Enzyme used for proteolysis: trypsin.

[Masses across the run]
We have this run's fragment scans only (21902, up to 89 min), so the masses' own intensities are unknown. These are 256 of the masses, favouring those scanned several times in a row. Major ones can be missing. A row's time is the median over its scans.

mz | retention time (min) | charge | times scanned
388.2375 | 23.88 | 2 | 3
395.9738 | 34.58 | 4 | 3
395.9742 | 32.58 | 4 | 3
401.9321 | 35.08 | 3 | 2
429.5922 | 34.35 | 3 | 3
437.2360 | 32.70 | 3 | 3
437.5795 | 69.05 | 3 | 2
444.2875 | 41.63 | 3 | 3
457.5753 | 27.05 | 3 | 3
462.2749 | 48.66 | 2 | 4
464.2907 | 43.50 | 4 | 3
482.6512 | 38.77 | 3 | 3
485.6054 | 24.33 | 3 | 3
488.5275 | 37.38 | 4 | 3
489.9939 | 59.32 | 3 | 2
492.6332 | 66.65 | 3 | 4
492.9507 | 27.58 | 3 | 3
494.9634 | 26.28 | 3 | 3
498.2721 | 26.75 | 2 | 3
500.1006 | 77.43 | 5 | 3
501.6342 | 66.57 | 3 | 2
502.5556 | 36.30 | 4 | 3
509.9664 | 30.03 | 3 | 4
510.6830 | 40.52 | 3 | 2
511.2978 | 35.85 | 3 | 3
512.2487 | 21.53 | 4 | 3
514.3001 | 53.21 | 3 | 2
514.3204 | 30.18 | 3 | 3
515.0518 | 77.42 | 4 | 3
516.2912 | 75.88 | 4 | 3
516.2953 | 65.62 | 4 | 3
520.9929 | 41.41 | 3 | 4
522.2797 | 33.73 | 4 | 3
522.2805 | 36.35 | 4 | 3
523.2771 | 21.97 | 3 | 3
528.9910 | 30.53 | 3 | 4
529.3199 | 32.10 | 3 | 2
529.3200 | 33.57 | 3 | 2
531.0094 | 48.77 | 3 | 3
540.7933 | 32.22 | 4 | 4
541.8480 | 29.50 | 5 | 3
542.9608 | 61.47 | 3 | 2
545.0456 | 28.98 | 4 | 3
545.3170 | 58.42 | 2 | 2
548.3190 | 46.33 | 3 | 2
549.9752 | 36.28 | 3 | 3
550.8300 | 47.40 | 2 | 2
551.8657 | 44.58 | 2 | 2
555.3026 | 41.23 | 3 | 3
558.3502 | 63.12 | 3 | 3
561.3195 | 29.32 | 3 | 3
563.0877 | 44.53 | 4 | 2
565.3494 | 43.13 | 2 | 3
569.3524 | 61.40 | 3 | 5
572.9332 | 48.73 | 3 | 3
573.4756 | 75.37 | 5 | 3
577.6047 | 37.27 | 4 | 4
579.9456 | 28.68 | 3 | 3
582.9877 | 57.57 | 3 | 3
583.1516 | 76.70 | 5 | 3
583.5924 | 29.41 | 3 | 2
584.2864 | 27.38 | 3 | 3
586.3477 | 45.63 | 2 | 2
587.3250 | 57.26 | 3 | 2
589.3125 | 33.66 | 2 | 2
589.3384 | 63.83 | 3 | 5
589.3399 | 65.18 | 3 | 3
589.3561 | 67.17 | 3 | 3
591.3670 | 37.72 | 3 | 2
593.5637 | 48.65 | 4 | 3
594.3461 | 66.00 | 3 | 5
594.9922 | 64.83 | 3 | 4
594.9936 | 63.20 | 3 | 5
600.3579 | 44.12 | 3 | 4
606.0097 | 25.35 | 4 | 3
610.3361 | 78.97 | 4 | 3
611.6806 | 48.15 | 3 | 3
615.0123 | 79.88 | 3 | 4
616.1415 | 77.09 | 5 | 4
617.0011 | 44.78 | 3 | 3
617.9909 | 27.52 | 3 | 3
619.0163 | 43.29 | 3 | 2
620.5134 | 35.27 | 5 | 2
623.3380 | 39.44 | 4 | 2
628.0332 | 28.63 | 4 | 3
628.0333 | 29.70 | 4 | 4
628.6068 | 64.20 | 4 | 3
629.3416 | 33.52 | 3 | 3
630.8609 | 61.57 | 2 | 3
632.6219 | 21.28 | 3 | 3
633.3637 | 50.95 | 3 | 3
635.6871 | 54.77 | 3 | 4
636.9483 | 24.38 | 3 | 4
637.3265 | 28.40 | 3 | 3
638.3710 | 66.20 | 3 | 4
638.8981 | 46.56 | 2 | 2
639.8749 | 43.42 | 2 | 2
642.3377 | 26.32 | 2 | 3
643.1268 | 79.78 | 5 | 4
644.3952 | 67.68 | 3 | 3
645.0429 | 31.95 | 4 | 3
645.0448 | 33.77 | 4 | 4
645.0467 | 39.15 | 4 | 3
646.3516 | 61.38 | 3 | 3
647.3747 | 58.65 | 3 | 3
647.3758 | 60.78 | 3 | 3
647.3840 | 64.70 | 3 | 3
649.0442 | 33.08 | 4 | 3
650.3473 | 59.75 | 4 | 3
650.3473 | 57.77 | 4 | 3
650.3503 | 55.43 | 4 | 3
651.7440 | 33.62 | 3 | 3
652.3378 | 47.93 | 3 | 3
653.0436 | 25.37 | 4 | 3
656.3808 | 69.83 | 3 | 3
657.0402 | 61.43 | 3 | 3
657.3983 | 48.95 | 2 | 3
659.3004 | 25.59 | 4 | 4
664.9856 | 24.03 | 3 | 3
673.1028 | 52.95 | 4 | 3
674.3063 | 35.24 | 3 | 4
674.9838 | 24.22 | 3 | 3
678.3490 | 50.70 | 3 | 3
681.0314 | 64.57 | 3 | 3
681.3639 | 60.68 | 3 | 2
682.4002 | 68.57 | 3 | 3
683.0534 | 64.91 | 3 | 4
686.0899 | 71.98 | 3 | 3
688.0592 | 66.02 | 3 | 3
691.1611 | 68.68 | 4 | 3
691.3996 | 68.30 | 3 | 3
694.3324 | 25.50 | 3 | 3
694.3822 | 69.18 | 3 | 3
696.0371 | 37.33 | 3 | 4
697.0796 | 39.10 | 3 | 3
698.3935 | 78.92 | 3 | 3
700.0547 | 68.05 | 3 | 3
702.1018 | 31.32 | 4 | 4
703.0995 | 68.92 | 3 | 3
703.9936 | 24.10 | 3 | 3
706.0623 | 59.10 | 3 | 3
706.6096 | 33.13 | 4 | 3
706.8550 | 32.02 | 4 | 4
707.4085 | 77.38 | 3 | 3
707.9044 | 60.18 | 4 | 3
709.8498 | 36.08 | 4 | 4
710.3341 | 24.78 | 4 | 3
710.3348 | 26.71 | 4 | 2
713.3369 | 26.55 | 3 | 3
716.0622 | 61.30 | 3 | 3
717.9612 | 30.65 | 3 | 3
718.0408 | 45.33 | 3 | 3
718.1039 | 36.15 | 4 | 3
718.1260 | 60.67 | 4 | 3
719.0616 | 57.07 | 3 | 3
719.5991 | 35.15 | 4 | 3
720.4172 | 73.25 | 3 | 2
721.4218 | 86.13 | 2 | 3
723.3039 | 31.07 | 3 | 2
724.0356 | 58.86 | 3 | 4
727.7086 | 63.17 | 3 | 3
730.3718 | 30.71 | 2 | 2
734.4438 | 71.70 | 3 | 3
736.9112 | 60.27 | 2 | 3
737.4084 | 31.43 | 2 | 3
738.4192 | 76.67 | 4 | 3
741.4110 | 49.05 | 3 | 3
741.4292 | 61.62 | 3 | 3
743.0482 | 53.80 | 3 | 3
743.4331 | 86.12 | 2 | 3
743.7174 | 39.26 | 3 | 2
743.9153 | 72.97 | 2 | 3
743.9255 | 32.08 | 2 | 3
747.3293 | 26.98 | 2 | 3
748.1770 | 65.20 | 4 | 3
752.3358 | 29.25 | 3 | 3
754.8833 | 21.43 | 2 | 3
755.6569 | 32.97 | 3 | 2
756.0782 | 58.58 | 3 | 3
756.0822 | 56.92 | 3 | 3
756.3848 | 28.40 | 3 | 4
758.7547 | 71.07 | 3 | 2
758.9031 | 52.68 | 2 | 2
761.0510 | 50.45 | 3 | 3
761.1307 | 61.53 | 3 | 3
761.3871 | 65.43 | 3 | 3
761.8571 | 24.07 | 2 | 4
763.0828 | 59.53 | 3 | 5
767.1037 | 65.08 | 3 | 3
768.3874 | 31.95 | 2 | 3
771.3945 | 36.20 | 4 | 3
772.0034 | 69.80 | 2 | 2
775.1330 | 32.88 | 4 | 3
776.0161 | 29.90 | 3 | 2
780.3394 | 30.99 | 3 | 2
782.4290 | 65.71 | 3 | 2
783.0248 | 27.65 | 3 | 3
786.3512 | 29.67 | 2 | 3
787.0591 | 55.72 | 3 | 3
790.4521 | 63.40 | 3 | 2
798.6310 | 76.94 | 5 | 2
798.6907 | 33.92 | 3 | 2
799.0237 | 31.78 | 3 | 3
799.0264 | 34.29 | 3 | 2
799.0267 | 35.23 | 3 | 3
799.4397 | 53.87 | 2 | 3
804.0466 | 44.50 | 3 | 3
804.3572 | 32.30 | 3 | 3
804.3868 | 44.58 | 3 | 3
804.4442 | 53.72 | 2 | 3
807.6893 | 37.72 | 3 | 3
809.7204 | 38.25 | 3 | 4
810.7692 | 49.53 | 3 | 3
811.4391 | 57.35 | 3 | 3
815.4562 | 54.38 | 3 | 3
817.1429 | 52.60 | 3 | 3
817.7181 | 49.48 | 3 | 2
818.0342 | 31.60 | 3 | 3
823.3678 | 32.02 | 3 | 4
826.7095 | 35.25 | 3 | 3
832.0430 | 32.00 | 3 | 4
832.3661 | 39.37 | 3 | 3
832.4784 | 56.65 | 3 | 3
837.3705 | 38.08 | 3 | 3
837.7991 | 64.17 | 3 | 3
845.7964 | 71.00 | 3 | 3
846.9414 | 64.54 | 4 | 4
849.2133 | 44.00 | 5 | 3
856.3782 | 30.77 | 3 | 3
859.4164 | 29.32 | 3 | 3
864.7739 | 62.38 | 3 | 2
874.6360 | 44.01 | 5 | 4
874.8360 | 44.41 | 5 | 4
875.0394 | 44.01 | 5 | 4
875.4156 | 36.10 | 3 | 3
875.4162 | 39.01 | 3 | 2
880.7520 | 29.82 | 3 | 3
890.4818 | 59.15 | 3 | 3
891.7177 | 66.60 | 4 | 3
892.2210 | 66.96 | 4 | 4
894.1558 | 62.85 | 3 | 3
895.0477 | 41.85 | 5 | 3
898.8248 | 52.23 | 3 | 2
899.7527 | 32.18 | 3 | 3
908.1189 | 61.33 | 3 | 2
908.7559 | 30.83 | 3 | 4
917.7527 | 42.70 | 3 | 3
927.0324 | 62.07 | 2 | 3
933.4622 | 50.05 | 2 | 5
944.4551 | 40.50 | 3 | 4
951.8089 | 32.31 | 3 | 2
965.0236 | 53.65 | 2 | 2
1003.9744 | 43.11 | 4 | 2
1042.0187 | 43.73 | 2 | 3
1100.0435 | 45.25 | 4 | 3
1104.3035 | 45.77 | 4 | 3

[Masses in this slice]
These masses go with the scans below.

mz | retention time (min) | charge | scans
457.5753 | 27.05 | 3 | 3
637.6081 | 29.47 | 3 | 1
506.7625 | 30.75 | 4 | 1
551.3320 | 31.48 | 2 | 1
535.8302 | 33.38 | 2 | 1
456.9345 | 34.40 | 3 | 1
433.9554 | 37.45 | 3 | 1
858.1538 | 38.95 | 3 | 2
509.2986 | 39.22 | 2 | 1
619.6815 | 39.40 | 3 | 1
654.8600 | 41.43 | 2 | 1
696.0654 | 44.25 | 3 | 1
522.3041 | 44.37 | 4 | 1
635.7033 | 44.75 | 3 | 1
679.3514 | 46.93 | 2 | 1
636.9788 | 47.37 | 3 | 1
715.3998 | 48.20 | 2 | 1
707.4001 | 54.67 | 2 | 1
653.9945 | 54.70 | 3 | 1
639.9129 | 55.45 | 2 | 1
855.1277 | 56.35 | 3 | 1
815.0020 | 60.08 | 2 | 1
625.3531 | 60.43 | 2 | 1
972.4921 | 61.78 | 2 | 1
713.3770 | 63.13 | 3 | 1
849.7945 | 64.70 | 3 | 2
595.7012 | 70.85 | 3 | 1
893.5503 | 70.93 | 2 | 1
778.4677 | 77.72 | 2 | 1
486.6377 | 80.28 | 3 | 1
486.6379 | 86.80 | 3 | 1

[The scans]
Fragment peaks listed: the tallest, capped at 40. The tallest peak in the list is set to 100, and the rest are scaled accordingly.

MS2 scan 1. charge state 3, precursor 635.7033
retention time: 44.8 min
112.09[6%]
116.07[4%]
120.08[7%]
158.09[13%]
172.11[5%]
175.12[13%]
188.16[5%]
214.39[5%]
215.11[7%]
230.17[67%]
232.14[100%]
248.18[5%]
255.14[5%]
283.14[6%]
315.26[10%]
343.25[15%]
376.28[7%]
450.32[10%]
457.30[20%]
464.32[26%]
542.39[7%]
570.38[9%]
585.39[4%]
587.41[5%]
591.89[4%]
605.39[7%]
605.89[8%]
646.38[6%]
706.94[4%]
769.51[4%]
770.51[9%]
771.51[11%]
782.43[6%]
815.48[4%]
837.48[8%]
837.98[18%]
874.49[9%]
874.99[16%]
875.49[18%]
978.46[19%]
Fragment matches:
175.12: y1
232.14: y2
978.46: y9
343.25: b1
457.30: b2
570.38: b3
464.32: b4²⁺
605.39: b7²⁺
837.48: b11²⁺
158.09: y1-NH3
215.11: y2-NH3
315.26: a1
542.39: a3
283.14: PGQ internal
585.39: NIK[TMT6plex] internal
112.09: immonium R-NH3
120.08: immonium F
230.17: intact tag
605.89: b7²⁺ iso1
Peptide call: [TMT6plex]-LNIK[TMT6plex]PGQTTFDGR
Conf.: firm

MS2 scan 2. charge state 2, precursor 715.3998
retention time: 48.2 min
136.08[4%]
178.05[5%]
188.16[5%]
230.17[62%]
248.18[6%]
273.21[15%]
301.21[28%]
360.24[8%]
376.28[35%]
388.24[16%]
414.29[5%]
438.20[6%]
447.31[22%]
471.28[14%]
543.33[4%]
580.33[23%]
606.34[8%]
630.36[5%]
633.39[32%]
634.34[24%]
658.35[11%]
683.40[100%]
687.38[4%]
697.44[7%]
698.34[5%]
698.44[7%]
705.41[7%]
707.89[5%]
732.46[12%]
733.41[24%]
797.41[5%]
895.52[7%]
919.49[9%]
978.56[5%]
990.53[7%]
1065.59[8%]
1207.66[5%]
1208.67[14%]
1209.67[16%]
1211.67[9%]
Fragment matches:
376.28: y1
447.31: y2
633.39: y3
732.46: y4
895.52: y5
301.21: b1
388.24: b2
698.34: b4
797.41: b5
978.56: y6-CH4SO
1065.59: y7-CH4SO
471.28: b3-CH4SO
634.34: b4-CH4SO
733.41: b5-CH4SO
919.49: b6-CH4SO
990.53: b7-CH4SO
273.21: a1
360.24: a2
683.40: prec-CH4SO²⁺
136.08: immonium Y
230.17: intact tag
Peptide call: [TMT6plex]-ASM[Oxidation]YVWAK[TMT6plex]
Conf.: firm

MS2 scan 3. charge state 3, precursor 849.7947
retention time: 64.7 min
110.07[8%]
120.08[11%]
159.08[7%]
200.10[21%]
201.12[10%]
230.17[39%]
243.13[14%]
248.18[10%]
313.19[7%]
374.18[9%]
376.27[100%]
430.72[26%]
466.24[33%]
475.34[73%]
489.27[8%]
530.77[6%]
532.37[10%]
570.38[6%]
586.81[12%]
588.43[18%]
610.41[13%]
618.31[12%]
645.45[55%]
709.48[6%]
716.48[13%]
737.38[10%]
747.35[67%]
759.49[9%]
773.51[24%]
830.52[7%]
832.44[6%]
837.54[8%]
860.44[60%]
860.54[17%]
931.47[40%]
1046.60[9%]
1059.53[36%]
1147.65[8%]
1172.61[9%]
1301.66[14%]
Fragment matches:
376.27: y1
475.34: y2
588.43: y3
645.45: y4
716.48: y5
773.51: y6
860.54: y7
1046.60: y9
1147.65: y10
489.27: b2
618.31: b3
747.35: b4
860.44: b5
931.47: b6
1059.53: b7
1172.61: b8
1301.66: b9
832.44: a5
159.08: TG internal
200.10: AQ internal
201.12: VT internal
243.13: EI internal
313.19: IAQ internal
230.17: intact tag
Peptide call: [TMT6plex]-MQEEIAQLEVTGESGAGLVK[TMT6plex]
Conf.: firm

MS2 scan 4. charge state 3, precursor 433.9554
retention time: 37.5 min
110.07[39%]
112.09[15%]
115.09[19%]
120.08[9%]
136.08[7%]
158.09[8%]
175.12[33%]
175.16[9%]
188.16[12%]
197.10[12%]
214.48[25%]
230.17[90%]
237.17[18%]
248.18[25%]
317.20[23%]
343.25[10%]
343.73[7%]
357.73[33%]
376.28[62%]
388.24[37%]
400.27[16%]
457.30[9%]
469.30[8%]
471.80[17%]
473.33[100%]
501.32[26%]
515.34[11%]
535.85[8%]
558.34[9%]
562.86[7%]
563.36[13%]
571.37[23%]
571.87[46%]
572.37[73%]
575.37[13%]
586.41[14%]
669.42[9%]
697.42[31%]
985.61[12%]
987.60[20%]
Fragment matches:
376.28: y1
473.33: y2
237.17: y2²⁺
586.41: y3
400.27: y5²⁺
317.20: b1
388.24: b2
501.32: b3
558.34: b4
357.73: b5²⁺
697.42: b5-NH3
112.09: immonium R-NH3
230.17: intact tag
Peptide call: [TMT6plex]-SAIGRLPK[TMT6plex]
Conf.: firm

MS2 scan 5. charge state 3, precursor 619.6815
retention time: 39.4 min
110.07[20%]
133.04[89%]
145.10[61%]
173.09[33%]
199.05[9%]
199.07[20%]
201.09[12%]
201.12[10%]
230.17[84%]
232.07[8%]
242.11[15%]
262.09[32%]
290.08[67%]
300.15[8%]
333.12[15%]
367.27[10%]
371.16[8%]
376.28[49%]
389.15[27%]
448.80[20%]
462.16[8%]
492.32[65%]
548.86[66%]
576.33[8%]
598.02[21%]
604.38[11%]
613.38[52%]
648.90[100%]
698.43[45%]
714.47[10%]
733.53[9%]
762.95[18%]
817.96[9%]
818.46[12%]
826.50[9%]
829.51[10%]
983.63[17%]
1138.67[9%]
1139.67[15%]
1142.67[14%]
Fragment matches:
376.28: y1
733.53: y2
367.27: y2²⁺
448.80: y3²⁺
983.63: y4
492.32: y4²⁺
548.86: y5²⁺
613.38: y6²⁺
648.90: y7²⁺
698.43: y8²⁺
762.95: y9²⁺
173.09: b2
333.12: b3
462.16: b4
604.38: y6-H2O²⁺
145.10: a2
201.09: AE internal
201.12: IS internal
232.07: AC[Carbamidomethyl] internal
262.09: C[Carbamidomethyl]E-CO internal
290.08: C[Carbamidomethyl]E internal
300.15: EVA internal
389.15: C[Carbamidomethyl]EV internal
133.04: immonium C(cam)
230.17: intact tag
Peptide call: TAC[Carbamidomethyl]EVAEISYK[TMT6plex]K[TMT6plex]
Conf.: good

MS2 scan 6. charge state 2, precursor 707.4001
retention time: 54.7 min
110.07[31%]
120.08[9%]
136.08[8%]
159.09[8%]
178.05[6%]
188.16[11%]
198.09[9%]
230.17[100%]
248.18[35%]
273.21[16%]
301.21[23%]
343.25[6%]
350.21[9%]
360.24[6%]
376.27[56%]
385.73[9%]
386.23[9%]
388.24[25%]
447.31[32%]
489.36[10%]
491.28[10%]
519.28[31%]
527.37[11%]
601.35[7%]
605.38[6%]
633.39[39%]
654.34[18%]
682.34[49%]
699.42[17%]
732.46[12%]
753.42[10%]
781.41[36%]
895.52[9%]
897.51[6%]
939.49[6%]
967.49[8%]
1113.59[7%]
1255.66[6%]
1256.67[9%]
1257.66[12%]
Against scan 2, this peptide measures about 16.00 Da lighter. Recurring here: scan 2's b1, b2, y1, y2, y3, y4 and y5. Shifted by that mass: scan 2's b4 to 682.34, b5 to 781.41.
Fragment matches:
376.27: y1
447.31: y2
633.39: y3
732.46: y4
895.52: y5
1113.59: y7
301.21: b1
388.24: b2
519.28: b3
682.34: b4
781.41: b5
967.49: b6
273.21: a1
360.24: a2
491.28: a3
654.34: a4
753.42: a5
939.49: a6
136.08: immonium Y
159.09: immonium W
230.17: intact tag
Peptide call: [TMT6plex]-ASMYVWAK[TMT6plex]
Conf.: firm

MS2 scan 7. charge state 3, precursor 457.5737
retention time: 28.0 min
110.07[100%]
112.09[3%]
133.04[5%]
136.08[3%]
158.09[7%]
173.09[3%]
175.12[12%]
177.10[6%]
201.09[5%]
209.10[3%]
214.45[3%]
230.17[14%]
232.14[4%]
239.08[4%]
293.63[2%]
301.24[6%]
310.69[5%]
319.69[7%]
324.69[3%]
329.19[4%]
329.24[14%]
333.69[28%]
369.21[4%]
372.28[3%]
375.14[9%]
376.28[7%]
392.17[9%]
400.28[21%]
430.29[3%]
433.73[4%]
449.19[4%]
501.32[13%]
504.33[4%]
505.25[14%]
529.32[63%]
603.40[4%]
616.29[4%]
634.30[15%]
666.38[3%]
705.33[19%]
Fragment matches:
175.12: y1
232.14: y2
392.17: y3
505.25: y4
634.30: y5
705.33: y6
329.24: b1
400.28: b2
529.32: b3
666.38: b4
333.69: b4²⁺
369.21: b5²⁺
433.73: b6²⁺
158.09: y1-NH3
375.14: y3-NH3
616.29: y5-H2O
324.69: b4-H2O²⁺
301.24: a1
372.28: a2
501.32: a3
173.09: AE-CO internal
201.09: AE internal
209.10: HA internal
110.07: immonium H
112.09: immonium R-NH3
133.04: immonium C(cam)
230.17: intact tag
Peptide call: [TMT6plex]-VAEHAEIC[Carbamidomethyl]GR
Conf.: firm

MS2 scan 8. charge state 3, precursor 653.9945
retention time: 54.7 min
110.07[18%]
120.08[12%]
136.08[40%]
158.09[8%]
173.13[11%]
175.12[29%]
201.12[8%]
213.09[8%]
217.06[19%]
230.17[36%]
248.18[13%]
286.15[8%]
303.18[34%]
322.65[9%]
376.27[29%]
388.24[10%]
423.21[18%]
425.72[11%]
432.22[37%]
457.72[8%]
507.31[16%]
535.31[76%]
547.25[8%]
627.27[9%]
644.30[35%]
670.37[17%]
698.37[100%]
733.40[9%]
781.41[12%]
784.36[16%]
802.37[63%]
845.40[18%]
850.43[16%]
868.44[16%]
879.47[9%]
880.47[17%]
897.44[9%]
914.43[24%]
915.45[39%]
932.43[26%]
Fragment matches:
175.12: y1
303.18: y2
432.22: y3
547.25: y4
644.30: y5
322.65: y5²⁺
802.37: y7
915.45: y8
388.24: b2
535.31: b3
698.37: b4
845.40: b5
932.43: b6
158.09: y1-NH3
286.15: y2-NH3
627.27: y5-NH3
784.36: y7-H2O
897.44: y8-H2O
781.41: b5-CH4SO
868.44: b6-CH4SO
914.43: b6-H2O
507.31: a3
670.37: a4
173.13: SL-CO internal
201.12: SL internal
213.09: PD internal
120.08: immonium F
136.08: immonium Y
230.17: intact tag
Peptide call: [TMT6plex]-TGFYM[Oxidation]SLIGTPDEQR
Conf.: firm

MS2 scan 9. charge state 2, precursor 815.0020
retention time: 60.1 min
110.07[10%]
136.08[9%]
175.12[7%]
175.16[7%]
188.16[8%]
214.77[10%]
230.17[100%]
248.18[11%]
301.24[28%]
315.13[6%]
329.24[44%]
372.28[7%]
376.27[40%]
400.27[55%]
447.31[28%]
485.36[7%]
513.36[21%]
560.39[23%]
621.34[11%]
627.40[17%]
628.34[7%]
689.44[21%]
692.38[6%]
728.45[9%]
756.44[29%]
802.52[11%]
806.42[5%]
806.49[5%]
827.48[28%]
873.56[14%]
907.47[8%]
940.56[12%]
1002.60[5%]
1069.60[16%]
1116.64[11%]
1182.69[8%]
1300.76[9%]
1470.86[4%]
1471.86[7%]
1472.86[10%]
Fragment matches:
376.27: y1
447.31: y2
560.39: y3
689.44: y4
802.52: y5
873.56: y6
1002.60: y7
1116.64: y8
1300.76: y10
329.24: b1
400.27: b2
513.36: b3
627.40: b4
756.44: b5
827.48: b6
940.56: b7
1069.60: b8
1182.69: b9
301.24: a1
372.28: a2
485.36: a3
728.45: a5
806.49: prec-NH3²⁺
315.13: NEA internal
230.17: intact tag
Peptide call: [TMT6plex]-VAINEAIELAK[TMT6plex]
Conf.: firm
Probable co-eluting peptide: [TMT6plex]-DLYANTVLSGGTTMYPGIADR, 3+, precursor 815.42. Ions: y1 175.12, b3 621.34, y6 628.34, b4 692.38, b5 806.42, b6 907.47

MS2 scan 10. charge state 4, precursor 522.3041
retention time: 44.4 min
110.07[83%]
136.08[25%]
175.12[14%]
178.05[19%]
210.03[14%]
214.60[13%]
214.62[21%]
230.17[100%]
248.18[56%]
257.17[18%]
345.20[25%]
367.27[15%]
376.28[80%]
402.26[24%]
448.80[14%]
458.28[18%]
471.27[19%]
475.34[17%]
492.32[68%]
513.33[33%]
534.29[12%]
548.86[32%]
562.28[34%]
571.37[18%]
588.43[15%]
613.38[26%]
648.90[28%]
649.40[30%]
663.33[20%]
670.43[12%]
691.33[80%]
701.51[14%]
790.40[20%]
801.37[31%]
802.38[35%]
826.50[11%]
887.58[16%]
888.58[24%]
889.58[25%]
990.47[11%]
Against scan 5, this peptide measures about 229.16 Da heavier. Shared peaks include scan 5's y1, y2²⁺, y3²⁺, y4²⁺, y5²⁺, y6²⁺ and y7²⁺. Shifted by that mass: scan 5's b2 to 402.26, b3 to 562.28, b4 to 691.33.
Fragment matches:
376.28: y1
367.27: y2²⁺
448.80: y3²⁺
492.32: y4²⁺
548.86: y5²⁺
613.38: y6²⁺
648.90: y7²⁺
402.26: b2
562.28: b3
691.33: b4
790.40: b5
990.47: b7
534.29: a3
663.33: a4
136.08: immonium Y
230.17: intact tag
649.40: y7²⁺ iso1
Peptide call: [TMT6plex]-TAC[Carbamidomethyl]EVAEISYK[TMT6plex]K[TMT6plex]
Conf.: good

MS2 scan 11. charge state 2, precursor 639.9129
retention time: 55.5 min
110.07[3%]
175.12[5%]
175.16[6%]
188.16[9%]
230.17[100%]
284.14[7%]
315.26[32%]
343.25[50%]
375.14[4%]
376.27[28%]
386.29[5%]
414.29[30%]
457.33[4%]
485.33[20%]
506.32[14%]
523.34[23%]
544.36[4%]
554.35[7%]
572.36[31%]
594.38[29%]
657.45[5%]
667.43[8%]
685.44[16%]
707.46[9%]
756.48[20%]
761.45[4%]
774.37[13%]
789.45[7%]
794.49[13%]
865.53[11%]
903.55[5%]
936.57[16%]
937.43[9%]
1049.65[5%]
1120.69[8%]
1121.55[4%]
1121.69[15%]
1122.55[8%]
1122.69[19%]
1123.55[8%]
Fragment matches:
376.27: y1
523.34: y2
594.38: y3
707.46: y4
794.49: y5
865.53: y6
936.57: y7
343.25: b1
414.29: b2
485.33: b3
572.36: b4
685.44: b5
756.48: b6
903.55: b7
506.32: y2-NH3
554.35: b4-H2O
667.43: b5-H2O
315.26: a1
386.29: a2
457.33: a3
544.36: a4
657.45: a5
230.17: intact tag
Peptide call: [TMT6plex]-LAASIAFK[TMT6plex]
Conf.: firm

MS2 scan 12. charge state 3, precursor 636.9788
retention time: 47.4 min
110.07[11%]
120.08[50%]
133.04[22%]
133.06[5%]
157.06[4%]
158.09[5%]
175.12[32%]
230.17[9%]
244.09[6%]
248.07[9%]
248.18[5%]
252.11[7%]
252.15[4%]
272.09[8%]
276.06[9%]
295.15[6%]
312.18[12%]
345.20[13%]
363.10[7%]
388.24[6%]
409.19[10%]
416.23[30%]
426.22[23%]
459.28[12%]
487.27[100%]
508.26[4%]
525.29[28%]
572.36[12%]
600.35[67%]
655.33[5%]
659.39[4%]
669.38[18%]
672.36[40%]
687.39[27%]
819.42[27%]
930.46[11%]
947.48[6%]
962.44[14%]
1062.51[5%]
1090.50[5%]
Fragment matches:
175.12: y1
312.18: y2
426.22: y3
525.29: y4
672.36: y5
819.42: y6
947.48: y7
1062.51: y8
345.20: b1
416.23: b2
487.27: b3
600.35: b4
687.39: b5
962.44: b7
1090.50: b8
158.09: y1-NH3
295.15: y2-NH3
409.19: y3-NH3
508.26: y4-NH3
655.33: y5-NH3
930.46: y7-NH3
669.38: b5-H2O
388.24: a2
459.28: a3
572.36: a4
659.39: a5
244.09: DQ internal
248.07: SC[Carbamidomethyl] internal
252.11: NH internal
276.06: C[Carbamidomethyl]D internal
363.10: SC[Carbamidomethyl]D internal
110.07: immonium H
120.08: immonium F
133.04: immonium C(cam)
230.17: intact tag
Peptide call: [TMT6plex]-DAALSC[Carbamidomethyl]DQFFVNHR
Conf.: firm

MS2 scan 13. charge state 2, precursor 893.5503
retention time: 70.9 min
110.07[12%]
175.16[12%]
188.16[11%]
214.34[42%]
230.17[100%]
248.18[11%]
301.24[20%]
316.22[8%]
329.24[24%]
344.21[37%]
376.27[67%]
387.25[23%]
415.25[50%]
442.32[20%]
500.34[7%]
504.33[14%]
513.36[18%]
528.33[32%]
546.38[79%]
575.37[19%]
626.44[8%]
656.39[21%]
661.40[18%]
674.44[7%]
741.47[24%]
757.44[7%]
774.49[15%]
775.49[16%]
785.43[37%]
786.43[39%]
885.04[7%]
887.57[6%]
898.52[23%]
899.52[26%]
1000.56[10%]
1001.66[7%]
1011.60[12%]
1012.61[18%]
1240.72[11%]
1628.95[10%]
Fragment matches:
376.27: y1
546.38: y3
661.40: y4
774.49: y5
887.57: y6
344.21: b1
415.25: b2
528.33: b3
656.39: b4
785.43: b5
898.52: b6
1011.60: b7
316.22: a1
387.25: a2
500.34: a3
757.44: a5
230.17: intact tag
775.49: y5 iso1
786.43: b5 iso1
899.52: b6 iso1
1012.61: b7 iso1
Peptide call: [TMT6plex]-NALQELIIDGIK[TMT6plex] at M+1
Conf.: firm

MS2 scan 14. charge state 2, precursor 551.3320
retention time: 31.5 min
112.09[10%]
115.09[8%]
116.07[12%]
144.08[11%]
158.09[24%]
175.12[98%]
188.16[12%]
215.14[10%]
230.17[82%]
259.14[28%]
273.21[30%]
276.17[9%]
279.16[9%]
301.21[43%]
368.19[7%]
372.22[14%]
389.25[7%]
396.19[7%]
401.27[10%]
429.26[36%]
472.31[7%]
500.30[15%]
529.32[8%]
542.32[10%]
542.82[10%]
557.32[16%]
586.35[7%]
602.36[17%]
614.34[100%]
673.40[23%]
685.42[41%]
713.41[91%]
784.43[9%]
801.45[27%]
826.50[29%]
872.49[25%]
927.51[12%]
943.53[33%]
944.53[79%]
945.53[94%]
Fragment matches:
175.12: y1
276.17: y2
389.25: y3
602.36: y6
673.40: y7
801.45: y8
301.21: b1
429.26: b2
500.30: b3
557.32: b4
614.34: b5
713.41: b6
826.50: b7
158.09: y1-NH3
259.14: y2-NH3
372.22: y3-NH3
784.43: y8-NH3
273.21: a1
401.27: a2
472.31: a3
586.35: a5
685.42: a6
542.32: prec-H2O²⁺
542.82: prec-NH3²⁺
215.14: LT internal
112.09: immonium R-NH3
230.17: intact tag
Peptide call: [TMT6plex]-AQAGGVLTR
Conf.: firm

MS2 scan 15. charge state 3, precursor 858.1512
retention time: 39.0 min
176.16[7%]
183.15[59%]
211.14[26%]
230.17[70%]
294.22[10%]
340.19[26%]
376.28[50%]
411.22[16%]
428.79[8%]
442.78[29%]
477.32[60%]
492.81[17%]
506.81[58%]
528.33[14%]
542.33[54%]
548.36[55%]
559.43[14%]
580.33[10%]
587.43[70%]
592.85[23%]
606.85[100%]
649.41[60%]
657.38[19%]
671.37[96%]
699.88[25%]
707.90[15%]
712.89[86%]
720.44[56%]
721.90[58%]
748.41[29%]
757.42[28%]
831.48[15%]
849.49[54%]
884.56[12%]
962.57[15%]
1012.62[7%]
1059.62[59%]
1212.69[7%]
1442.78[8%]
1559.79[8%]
Fragment matches:
376.28: y1
477.32: y2
548.36: y3
649.41: y4
720.44: y5
849.49: y6
962.57: y7
1059.62: y8
587.43: b1
294.22: b1²⁺
884.56: b4
442.78: b4²⁺
1012.62: b5
506.81: b5²⁺
542.33: b6²⁺
1212.69: b7
606.85: b7²⁺
671.37: b8²⁺
1442.78: b9
721.90: b9²⁺
757.42: b10²⁺
831.48: y6-H2O
712.89: b9-H2O²⁺
748.41: b10-H2O²⁺
559.43: a1
183.15: PI-CO internal
211.14: PI internal
340.19: PIE internal
411.22: APIE internal
230.17: intact tag
Peptide call: [TMT6plex]-K[TMT6plex]PAEQAEETAPIEATATK[TMT6plex]
Conf.: firm

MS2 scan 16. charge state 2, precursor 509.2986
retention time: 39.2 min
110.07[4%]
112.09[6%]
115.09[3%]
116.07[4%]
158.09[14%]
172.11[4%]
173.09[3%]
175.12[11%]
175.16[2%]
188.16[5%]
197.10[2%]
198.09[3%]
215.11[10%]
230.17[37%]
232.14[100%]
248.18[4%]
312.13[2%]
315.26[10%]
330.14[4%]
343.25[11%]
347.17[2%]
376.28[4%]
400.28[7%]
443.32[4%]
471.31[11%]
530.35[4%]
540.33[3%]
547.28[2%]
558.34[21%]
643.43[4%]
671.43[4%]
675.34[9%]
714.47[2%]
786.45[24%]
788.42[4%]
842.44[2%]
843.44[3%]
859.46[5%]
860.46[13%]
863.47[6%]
Fragment matches:
175.12: y1
232.14: y2
347.17: y3
547.28: y5
675.34: y7
343.25: b1
400.28: b2
471.31: b3
558.34: b4
671.43: b5
786.45: b6
158.09: y1-NH3
215.11: y2-NH3
330.14: y3-NH3
540.33: b4-H2O
315.26: a1
443.32: a3
530.35: a4
643.43: a5
112.09: immonium R-NH3
230.17: intact tag
Peptide call: [TMT6plex]-LGASLDGR
Conf.: firm

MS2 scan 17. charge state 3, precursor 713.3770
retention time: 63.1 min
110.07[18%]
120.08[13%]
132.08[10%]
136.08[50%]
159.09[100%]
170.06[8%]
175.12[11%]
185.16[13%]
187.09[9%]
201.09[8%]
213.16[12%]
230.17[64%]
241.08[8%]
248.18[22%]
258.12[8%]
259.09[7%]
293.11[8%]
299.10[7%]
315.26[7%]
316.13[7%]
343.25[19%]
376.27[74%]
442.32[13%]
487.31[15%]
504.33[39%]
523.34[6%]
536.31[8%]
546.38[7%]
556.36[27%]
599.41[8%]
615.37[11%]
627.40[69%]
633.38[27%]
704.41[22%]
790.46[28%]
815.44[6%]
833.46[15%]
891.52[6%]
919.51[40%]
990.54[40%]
Fragment matches:
376.27: y1
504.33: y2
633.38: y3
704.41: y4
833.46: y5
343.25: b1
442.32: b2
556.36: b3
627.40: b4
790.46: b5
919.51: b6
990.54: b7
487.31: y2-NH3
615.37: y3-H2O
815.44: y5-H2O
315.26: a1
599.41: a4
891.52: a6
201.09: EA internal
241.08: EE-H2O internal
258.12: AW internal
259.09: EE internal
293.11: YE internal
316.13: WE internal
136.08: immonium Y
159.09: immonium W
230.17: intact tag
Peptide call: [TMT6plex]-IVNAYEAWEEAEQK[TMT6plex]
Conf.: firm

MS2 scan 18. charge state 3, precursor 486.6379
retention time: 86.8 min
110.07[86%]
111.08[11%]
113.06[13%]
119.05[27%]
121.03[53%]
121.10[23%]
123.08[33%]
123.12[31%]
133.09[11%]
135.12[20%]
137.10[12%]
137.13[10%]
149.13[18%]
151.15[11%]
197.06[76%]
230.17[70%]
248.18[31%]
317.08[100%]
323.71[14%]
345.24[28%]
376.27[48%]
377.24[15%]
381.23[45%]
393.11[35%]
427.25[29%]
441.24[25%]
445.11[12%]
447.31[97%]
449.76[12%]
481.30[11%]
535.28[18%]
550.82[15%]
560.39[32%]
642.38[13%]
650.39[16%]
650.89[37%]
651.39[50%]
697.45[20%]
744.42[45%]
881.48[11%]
Fragment matches:
376.27: y1
447.31: y2
560.39: y3
697.45: y4
377.24: b1
323.71: b3²⁺
381.23: b4²⁺
449.76: b5²⁺
744.42: b4-NH3
881.48: b5-NH3
441.24: b5-NH3²⁺
110.07: immonium H
230.17: intact tag
Peptide call: [TMT6plex]-FIRDHIAK[TMT6plex]
Conf.: firm

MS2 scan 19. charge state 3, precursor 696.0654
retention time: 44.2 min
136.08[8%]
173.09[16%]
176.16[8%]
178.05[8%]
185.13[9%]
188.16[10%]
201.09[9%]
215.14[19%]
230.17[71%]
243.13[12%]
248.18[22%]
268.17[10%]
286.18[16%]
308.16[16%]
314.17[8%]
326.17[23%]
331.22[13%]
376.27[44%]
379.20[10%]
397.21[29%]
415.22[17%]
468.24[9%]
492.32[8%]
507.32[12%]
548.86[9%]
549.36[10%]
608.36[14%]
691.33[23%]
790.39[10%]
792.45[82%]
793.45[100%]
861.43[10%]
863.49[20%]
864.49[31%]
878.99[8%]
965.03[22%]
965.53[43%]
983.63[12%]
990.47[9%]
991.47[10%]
Same neutral mass as scan 10, at another charge and at about the same time. Recurring here: that scan's b4, b5, b7, y1, y4²⁺ and y5²⁺.
Fragment matches:
376.27: y1
983.63: y4
492.32: y4²⁺
548.86: y5²⁺
331.22: b1
691.33: b4
790.39: b5
861.43: b6
990.47: b7
136.08: immonium Y
230.17: intact tag
549.36: y5²⁺ iso1
991.47: b7 iso1
Peptide call: [TMT6plex]-TAC[Carbamidomethyl]EVAEISYK[TMT6plex]K[TMT6plex]
Conf.: firm

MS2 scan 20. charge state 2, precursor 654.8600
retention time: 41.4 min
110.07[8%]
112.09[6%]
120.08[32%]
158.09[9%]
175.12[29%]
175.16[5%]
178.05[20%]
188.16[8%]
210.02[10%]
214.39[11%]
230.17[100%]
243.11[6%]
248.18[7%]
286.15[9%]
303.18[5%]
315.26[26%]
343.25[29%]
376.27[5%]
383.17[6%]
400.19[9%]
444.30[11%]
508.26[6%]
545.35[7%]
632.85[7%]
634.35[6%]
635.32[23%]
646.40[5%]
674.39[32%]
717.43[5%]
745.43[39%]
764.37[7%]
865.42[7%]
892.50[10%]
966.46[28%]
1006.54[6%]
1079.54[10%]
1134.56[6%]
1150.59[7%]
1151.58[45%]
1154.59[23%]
Fragment matches:
175.12: y1
303.18: y2
635.32: y5
764.37: y6
865.42: y7
966.46: y8
343.25: b1
444.30: b2
545.35: b3
674.39: b4
745.43: b5
892.50: b6
1006.54: b7
158.09: y1-NH3
286.15: y2-NH3
400.19: y3-NH3
315.26: a1
646.40: a4
717.43: a5
243.11: NQ internal
112.09: immonium R-NH3
120.08: immonium F
230.17: intact tag
Peptide call: [TMT6plex]-ITTEAFNQR
Conf.: firm

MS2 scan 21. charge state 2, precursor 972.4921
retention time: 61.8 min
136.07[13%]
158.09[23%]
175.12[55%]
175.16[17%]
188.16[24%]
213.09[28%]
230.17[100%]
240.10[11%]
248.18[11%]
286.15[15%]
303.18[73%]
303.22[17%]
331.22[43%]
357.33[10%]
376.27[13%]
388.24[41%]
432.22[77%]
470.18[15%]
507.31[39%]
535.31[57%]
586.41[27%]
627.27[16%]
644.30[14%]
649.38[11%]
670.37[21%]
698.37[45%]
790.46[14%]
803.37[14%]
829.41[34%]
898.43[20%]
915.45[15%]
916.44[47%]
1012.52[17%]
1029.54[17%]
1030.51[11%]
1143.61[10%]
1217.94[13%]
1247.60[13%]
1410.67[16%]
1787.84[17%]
Against scan 8, this peptide measures about 15.99 Da lighter. Shared peaks include scan 8's b2, b3, b4, y1, y2, y3, y5 and y8. Moved by the same mass: scan 8's b5 to 829.41, b6 to 916.44.
Fragment matches:
175.12: y1
303.18: y2
432.22: y3
644.30: y5
915.45: y8
331.22: b1
388.24: b2
535.31: b3
698.37: b4
829.41: b5
916.44: b6
158.09: y1-NH3
286.15: y2-NH3
627.27: y5-NH3
898.43: b6-H2O
303.22: a1
507.31: a3
670.37: a4
213.09: PD internal
470.18: PDEQ internal
136.07: immonium Y
230.17: intact tag
Peptide call: [TMT6plex]-TGFYMSLIGTPDEQR
Conf.: firm

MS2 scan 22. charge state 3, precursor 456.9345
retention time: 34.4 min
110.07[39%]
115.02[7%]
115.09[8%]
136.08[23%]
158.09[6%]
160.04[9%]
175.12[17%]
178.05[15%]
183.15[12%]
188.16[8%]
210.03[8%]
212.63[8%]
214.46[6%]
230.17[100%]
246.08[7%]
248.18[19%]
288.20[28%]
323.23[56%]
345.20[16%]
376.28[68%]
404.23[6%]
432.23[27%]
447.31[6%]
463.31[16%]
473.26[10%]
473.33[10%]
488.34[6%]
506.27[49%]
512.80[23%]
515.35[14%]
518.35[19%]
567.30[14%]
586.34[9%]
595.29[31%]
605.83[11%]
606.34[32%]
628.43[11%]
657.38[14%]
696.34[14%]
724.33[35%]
Fragment matches:
376.28: y1
323.23: y3²⁺
512.80: y6²⁺
345.20: b1
432.23: b2
595.29: b3
724.33: b4
515.35: y2-NH3
628.43: y3-NH3
404.23: a2
567.30: a3
696.34: a4
136.08: immonium Y
230.17: intact tag
Peptide call: [TMT6plex]-DSYELRK[TMT6plex]
Conf.: good

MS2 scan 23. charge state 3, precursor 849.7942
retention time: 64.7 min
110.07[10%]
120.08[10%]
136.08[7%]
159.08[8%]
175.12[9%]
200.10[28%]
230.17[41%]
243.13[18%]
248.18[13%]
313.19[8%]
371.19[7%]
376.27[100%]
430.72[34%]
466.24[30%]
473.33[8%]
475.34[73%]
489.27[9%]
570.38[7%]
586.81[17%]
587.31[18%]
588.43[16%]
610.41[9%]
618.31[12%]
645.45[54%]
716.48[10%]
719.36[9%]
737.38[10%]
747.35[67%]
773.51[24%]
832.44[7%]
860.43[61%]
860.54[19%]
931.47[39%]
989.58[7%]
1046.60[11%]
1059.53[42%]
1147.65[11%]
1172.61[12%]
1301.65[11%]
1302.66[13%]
Same precursor as scan 3 and at about the same time. Shared peaks include scan 3's y2, y3, y4, y5, y6, y7, y9 and y10.
Fragment matches:
376.27: y1
475.34: y2
588.43: y3
645.45: y4
716.48: y5
773.51: y6
860.54: y7
989.58: y8
1046.60: y9
1147.65: y10
489.27: b2
618.31: b3
747.35: b4
860.43: b5
931.47: b6
1059.53: b7
1172.61: b8
1301.65: b9
719.36: a4
832.44: a5
159.08: TG internal
200.10: AQ internal
243.13: EI internal
313.19: IAQ internal
371.19: QLE internal
230.17: intact tag
1302.66: b9 iso1
Peptide call: [TMT6plex]-MQEEIAQLEVTGESGAGLVK[TMT6plex]
Conf.: firm

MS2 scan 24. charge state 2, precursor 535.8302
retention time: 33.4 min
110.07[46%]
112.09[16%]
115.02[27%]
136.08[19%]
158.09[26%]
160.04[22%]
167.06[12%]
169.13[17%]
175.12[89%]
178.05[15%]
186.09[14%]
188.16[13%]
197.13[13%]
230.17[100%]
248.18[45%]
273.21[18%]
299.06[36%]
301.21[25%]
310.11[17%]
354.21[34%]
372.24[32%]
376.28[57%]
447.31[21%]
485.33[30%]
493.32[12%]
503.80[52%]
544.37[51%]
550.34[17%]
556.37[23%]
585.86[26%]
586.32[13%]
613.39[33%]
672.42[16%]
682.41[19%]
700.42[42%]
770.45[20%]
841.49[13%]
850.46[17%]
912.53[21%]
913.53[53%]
Fragment matches:
175.12: y1
770.45: y8
301.21: b1
372.24: b2
485.33: b3
556.37: b4
613.39: b5
700.42: b6
158.09: y1-NH3
354.21: y3-NH3
682.41: b6-H2O
273.21: a1
672.42: a6
112.09: immonium R-NH3
230.17: intact tag
Peptide call: [TMT6plex]-AAIAGSPVR
Conf.: firm

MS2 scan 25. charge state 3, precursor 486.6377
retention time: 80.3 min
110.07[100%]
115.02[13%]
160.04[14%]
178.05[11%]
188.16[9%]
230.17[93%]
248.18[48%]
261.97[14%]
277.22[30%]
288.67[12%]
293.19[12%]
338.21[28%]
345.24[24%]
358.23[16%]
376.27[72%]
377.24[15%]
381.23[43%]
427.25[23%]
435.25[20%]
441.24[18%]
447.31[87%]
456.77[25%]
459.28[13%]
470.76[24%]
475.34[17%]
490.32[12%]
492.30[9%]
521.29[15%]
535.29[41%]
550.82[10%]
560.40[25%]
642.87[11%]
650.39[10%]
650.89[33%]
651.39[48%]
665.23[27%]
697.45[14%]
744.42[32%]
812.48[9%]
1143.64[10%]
Same precursor as scan 18, but 7 min earlier. The peaks in common include that scan's b1, b4²⁺, y1, y2, y3 and y4.
Fragment matches:
376.27: y1
447.31: y2
560.40: y3
697.45: y4
812.48: y5
377.24: b1
490.32: b2
381.23: b4²⁺
744.42: b4-NH3
441.24: b5-NH3²⁺
110.07: immonium H
230.17: intact tag
Peptide call: [TMT6plex]-FIRDHIAK[TMT6plex]
Conf.: firm

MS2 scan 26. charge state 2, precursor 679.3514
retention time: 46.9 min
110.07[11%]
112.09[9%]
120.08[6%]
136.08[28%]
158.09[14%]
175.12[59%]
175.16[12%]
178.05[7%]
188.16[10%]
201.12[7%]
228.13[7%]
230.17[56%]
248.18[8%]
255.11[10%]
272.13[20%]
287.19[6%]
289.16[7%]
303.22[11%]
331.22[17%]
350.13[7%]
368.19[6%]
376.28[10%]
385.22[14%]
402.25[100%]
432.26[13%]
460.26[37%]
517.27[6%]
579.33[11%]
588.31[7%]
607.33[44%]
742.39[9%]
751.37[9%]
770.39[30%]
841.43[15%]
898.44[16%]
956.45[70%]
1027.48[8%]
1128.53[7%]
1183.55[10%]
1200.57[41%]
Fragment matches:
175.12: y1
289.16: y2
402.25: y3
517.27: y4
588.31: y5
751.37: y6
898.44: y7
1027.48: y8
331.22: b1
460.26: b2
607.33: b3
770.39: b4
841.43: b5
956.45: b6
158.09: y1-NH3
272.13: y2-NH3
385.22: y3-NH3
303.22: a1
432.26: a2
579.33: a3
742.39: a4
228.13: LN internal
350.13: YAD internal
112.09: immonium R-NH3
120.08: immonium F
136.08: immonium Y
230.17: intact tag
Peptide call: [TMT6plex]-TEFYADLNR
Conf.: firm

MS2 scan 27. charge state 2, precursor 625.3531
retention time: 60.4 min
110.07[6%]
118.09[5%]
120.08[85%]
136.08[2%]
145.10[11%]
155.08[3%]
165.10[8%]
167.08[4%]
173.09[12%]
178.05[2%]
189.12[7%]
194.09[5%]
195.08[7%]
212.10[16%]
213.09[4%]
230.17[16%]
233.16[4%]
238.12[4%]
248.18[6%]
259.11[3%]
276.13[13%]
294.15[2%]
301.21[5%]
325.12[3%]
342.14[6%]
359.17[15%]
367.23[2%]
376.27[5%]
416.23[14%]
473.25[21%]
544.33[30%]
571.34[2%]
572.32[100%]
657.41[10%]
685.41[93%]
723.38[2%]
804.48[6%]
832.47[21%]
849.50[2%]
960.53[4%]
Fragment matches:
118.09: y1
189.12: y2
301.21: b1
416.23: b2
473.25: b3
572.32: b4
685.41: b5
832.47: b6
960.53: b7
544.33: a4
657.41: a5
804.48: a6
145.10: TA-CO internal
155.08: TA-H2O internal
173.09: TA internal
276.13: FQ internal
120.08: immonium F
230.17: intact tag
Peptide call: [TMT6plex]-ADGVIFQTAV
Conf.: firm

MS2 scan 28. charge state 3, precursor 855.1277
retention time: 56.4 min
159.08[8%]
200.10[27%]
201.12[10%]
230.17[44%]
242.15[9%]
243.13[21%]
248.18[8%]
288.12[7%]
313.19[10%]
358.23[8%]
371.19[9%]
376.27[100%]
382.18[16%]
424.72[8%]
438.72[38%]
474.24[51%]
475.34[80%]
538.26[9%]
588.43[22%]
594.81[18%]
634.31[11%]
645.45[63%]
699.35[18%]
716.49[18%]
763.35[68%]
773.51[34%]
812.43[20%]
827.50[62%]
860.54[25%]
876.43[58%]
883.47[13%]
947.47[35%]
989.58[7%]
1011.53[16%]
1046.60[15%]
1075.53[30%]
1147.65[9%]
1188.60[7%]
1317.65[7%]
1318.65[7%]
Against scan 3, the neutral mass is about 16.00 Da heavier. The peaks in common include that scan's y2, y3, y4, y5, y6, y7, y9 and y10. Shifted by that mass: that scan's b3 to 634.31, b4 to 763.35, b5 to 876.43, b6 to 947.47, b7 to 1075.53.
Fragment matches:
376.27: y1
475.34: y2
588.43: y3
645.45: y4
716.49: y5
773.51: y6
860.54: y7
989.58: y8
1046.60: y9
1147.65: y10
634.31: b3
763.35: b4
876.43: b5
947.47: b6
1075.53: b7
1188.60: b8
1317.65: b9
699.35: b4-CH4SO
812.43: b5-CH4SO
883.47: b6-CH4SO
1011.53: b7-CH4SO
159.08: TG internal
200.10: AQ internal
201.12: VT internal
242.15: QL internal
243.13: EI internal
288.12: TGE internal
313.19: IAQ internal
371.19: QLE internal
230.17: intact tag
1318.65: b9 iso1
Peptide call: [TMT6plex]-M[Oxidation]QEEIAQLEVTGESGAGLVK[TMT6plex]
Conf.: firm

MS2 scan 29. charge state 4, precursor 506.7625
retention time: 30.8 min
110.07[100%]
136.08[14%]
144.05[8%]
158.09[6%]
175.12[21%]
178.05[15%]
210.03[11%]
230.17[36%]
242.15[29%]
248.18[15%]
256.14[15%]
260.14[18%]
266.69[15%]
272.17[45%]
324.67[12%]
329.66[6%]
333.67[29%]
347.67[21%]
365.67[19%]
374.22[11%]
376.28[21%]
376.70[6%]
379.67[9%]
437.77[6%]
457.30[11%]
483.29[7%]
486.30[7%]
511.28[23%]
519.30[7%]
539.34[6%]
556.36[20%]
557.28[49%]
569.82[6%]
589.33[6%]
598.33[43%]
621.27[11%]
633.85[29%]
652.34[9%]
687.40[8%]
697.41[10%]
Fragment matches:
376.28: y1
266.69: y2²⁺
437.77: y6²⁺
519.30: y7²⁺
569.82: y8²⁺
598.33: y9²⁺
633.85: y10²⁺
621.27: b3
379.67: b4²⁺
687.40: y4-NH3
589.33: y9-H2O²⁺
557.28: b3-CH4SO
110.07: immonium H
136.08: immonium Y
230.17: intact tag
Peptide call: [TMT6plex]-M[Oxidation]EDHAGTYGLGDRK[TMT6plex]
Conf.: firm

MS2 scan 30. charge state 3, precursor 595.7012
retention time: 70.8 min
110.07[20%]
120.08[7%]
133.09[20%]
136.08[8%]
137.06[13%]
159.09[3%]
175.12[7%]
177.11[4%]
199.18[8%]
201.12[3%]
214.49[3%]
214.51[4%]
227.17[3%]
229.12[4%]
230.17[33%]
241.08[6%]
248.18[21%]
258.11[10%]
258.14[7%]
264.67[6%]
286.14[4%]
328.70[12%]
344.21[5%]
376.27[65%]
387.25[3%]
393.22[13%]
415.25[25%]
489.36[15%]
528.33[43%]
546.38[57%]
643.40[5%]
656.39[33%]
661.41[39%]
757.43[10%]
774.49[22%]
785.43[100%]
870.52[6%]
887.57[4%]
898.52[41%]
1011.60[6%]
Fragment matches:
376.27: y1
489.36: y2
546.38: y3
661.41: y4
774.49: y5
887.57: y6
344.21: b1
415.25: b2
528.33: b3
656.39: b4
785.43: b5
898.52: b6
1011.60: b7
643.40: y4-H2O
387.25: a2
757.43: a5
870.52: a6
199.18: LI-CO internal
201.12: ID-CO internal
227.17: LI internal
229.12: ID internal
258.11: QE internal
286.14: IDG internal
230.17: intact tag
Peptide call: [TMT6plex]-NALQELIIDGIK[TMT6plex]
Conf.: firm

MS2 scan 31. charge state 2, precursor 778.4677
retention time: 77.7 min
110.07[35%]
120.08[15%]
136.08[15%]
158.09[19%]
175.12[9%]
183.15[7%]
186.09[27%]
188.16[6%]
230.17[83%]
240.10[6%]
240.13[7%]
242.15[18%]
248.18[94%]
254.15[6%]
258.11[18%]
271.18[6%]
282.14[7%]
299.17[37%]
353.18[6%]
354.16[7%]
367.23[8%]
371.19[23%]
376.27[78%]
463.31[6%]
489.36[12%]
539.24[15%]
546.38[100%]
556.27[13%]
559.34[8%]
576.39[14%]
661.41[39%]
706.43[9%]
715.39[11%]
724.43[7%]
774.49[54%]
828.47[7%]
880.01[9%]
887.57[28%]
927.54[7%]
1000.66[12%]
Relative to scan 30, this peptide measures about 229.16 Da lighter. Recurring here: scan 30's y1, y2, y3, y4, y5 and y6. Shifted by that mass: that scan's b2 to 186.09, b3 to 299.17, b5 to 556.27.
Fragment matches:
376.27: y1
489.36: y2
546.38: y3
661.41: y4
774.49: y5
887.57: y6
1000.66: y7
186.09: b2
299.17: b3
556.27: b5
282.14: b3-NH3
539.24: b5-NH3
158.09: a2
271.18: a3
240.10: QE-H2O internal
242.15: LQ internal
258.11: QE internal
353.18: LQE-H2O internal
371.19: LQE internal
230.17: intact tag
Peptide call: NALQELIIDGIK[TMT6plex]
Conf.: firm

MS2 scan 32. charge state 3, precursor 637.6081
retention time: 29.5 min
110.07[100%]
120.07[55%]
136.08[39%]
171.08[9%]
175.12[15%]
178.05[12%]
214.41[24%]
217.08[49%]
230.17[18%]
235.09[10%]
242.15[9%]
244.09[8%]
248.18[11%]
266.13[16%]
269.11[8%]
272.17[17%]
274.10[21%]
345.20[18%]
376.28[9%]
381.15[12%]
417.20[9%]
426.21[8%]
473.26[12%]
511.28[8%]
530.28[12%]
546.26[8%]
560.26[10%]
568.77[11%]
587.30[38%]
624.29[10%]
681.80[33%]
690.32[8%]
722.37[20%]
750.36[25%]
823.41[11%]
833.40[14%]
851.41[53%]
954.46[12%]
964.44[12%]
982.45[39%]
Fragment matches:
120.07: y1
235.09: y2
345.20: b1
473.26: b2
530.28: b3
587.30: b4
750.36: b5
851.41: b6
982.45: b7
560.26: b8²⁺
624.29: b9²⁺
681.80: b10²⁺
217.08: y2-H2O
274.10: y3-H2O
833.40: b6-H2O
964.44: b7-H2O
722.37: a5
823.41: a6
954.46: a7
244.09: QD internal
266.13: HQ internal
269.11: MH internal
381.15: HQD internal
110.07: immonium H
136.08: immonium Y
230.17: intact tag
Peptide call: [TMT6plex]-DQGGYTMHQDQEGDT
Conf.: firm

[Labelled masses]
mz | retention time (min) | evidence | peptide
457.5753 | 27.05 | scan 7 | [TMT6plex]-VAEHAEIC[Carbamidomethyl]GR
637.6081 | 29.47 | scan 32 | [TMT6plex]-DQGGYTMHQDQEGDT
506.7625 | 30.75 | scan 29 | [TMT6plex]-M[Oxidation]EDHAGTYGLGDRK[TMT6plex]
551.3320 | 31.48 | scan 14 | [TMT6plex]-AQAGGVLTR
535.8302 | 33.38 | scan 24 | [TMT6plex]-AAIAGSPVR
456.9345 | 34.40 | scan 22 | [TMT6plex]-DSYELRK[TMT6plex]
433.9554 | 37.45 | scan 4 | [TMT6plex]-SAIGRLPK[TMT6plex]
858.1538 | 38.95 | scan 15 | [TMT6plex]-K[TMT6plex]PAEQAEETAPIEATATK[TMT6plex]
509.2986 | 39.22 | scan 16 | [TMT6plex]-LGASLDGR
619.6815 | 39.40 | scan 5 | TAC[Carbamidomethyl]EVAEISYK[TMT6plex]K[TMT6plex]
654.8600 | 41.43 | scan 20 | [TMT6plex]-ITTEAFNQR
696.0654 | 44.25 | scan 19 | [TMT6plex]-TAC[Carbamidomethyl]EVAEISYK[TMT6plex]K[TMT6plex]
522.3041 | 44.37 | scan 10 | [TMT6plex]-TAC[Carbamidomethyl]EVAEISYK[TMT6plex]K[TMT6plex]
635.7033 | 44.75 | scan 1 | [TMT6plex]-LNIK[TMT6plex]PGQTTFDGR
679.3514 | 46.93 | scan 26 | [TMT6plex]-TEFYADLNR
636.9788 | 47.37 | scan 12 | [TMT6plex]-DAALSC[Carbamidomethyl]DQFFVNHR
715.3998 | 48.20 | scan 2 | [TMT6plex]-ASM[Oxidation]YVWAK[TMT6plex]
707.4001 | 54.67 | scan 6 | [TMT6plex]-ASMYVWAK[TMT6plex]
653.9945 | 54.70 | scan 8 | [TMT6plex]-TGFYM[Oxidation]SLIGTPDEQR
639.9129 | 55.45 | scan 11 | [TMT6plex]-LAASIAFK[TMT6plex]
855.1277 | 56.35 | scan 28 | [TMT6plex]-M[Oxidation]QEEIAQLEVTGESGAGLVK[TMT6plex]
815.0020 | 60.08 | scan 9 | [TMT6plex]-VAINEAIELAK[TMT6plex]
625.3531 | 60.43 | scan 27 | [TMT6plex]-ADGVIFQTAV
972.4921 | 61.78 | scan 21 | [TMT6plex]-TGFYMSLIGTPDEQR
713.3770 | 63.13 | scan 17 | [TMT6plex]-IVNAYEAWEEAEQK[TMT6plex]
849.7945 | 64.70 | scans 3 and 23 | [TMT6plex]-MQEEIAQLEVTGESGAGLVK[TMT6plex]
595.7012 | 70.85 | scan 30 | [TMT6plex]-NALQELIIDGIK[TMT6plex]
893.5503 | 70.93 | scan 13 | [TMT6plex]-NALQELIIDGIK[TMT6plex] at M+1
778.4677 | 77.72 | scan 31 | NALQELIIDGIK[TMT6plex]
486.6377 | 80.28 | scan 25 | [TMT6plex]-FIRDHIAK[TMT6plex]
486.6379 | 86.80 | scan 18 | [TMT6plex]-FIRDHIAK[TMT6plex]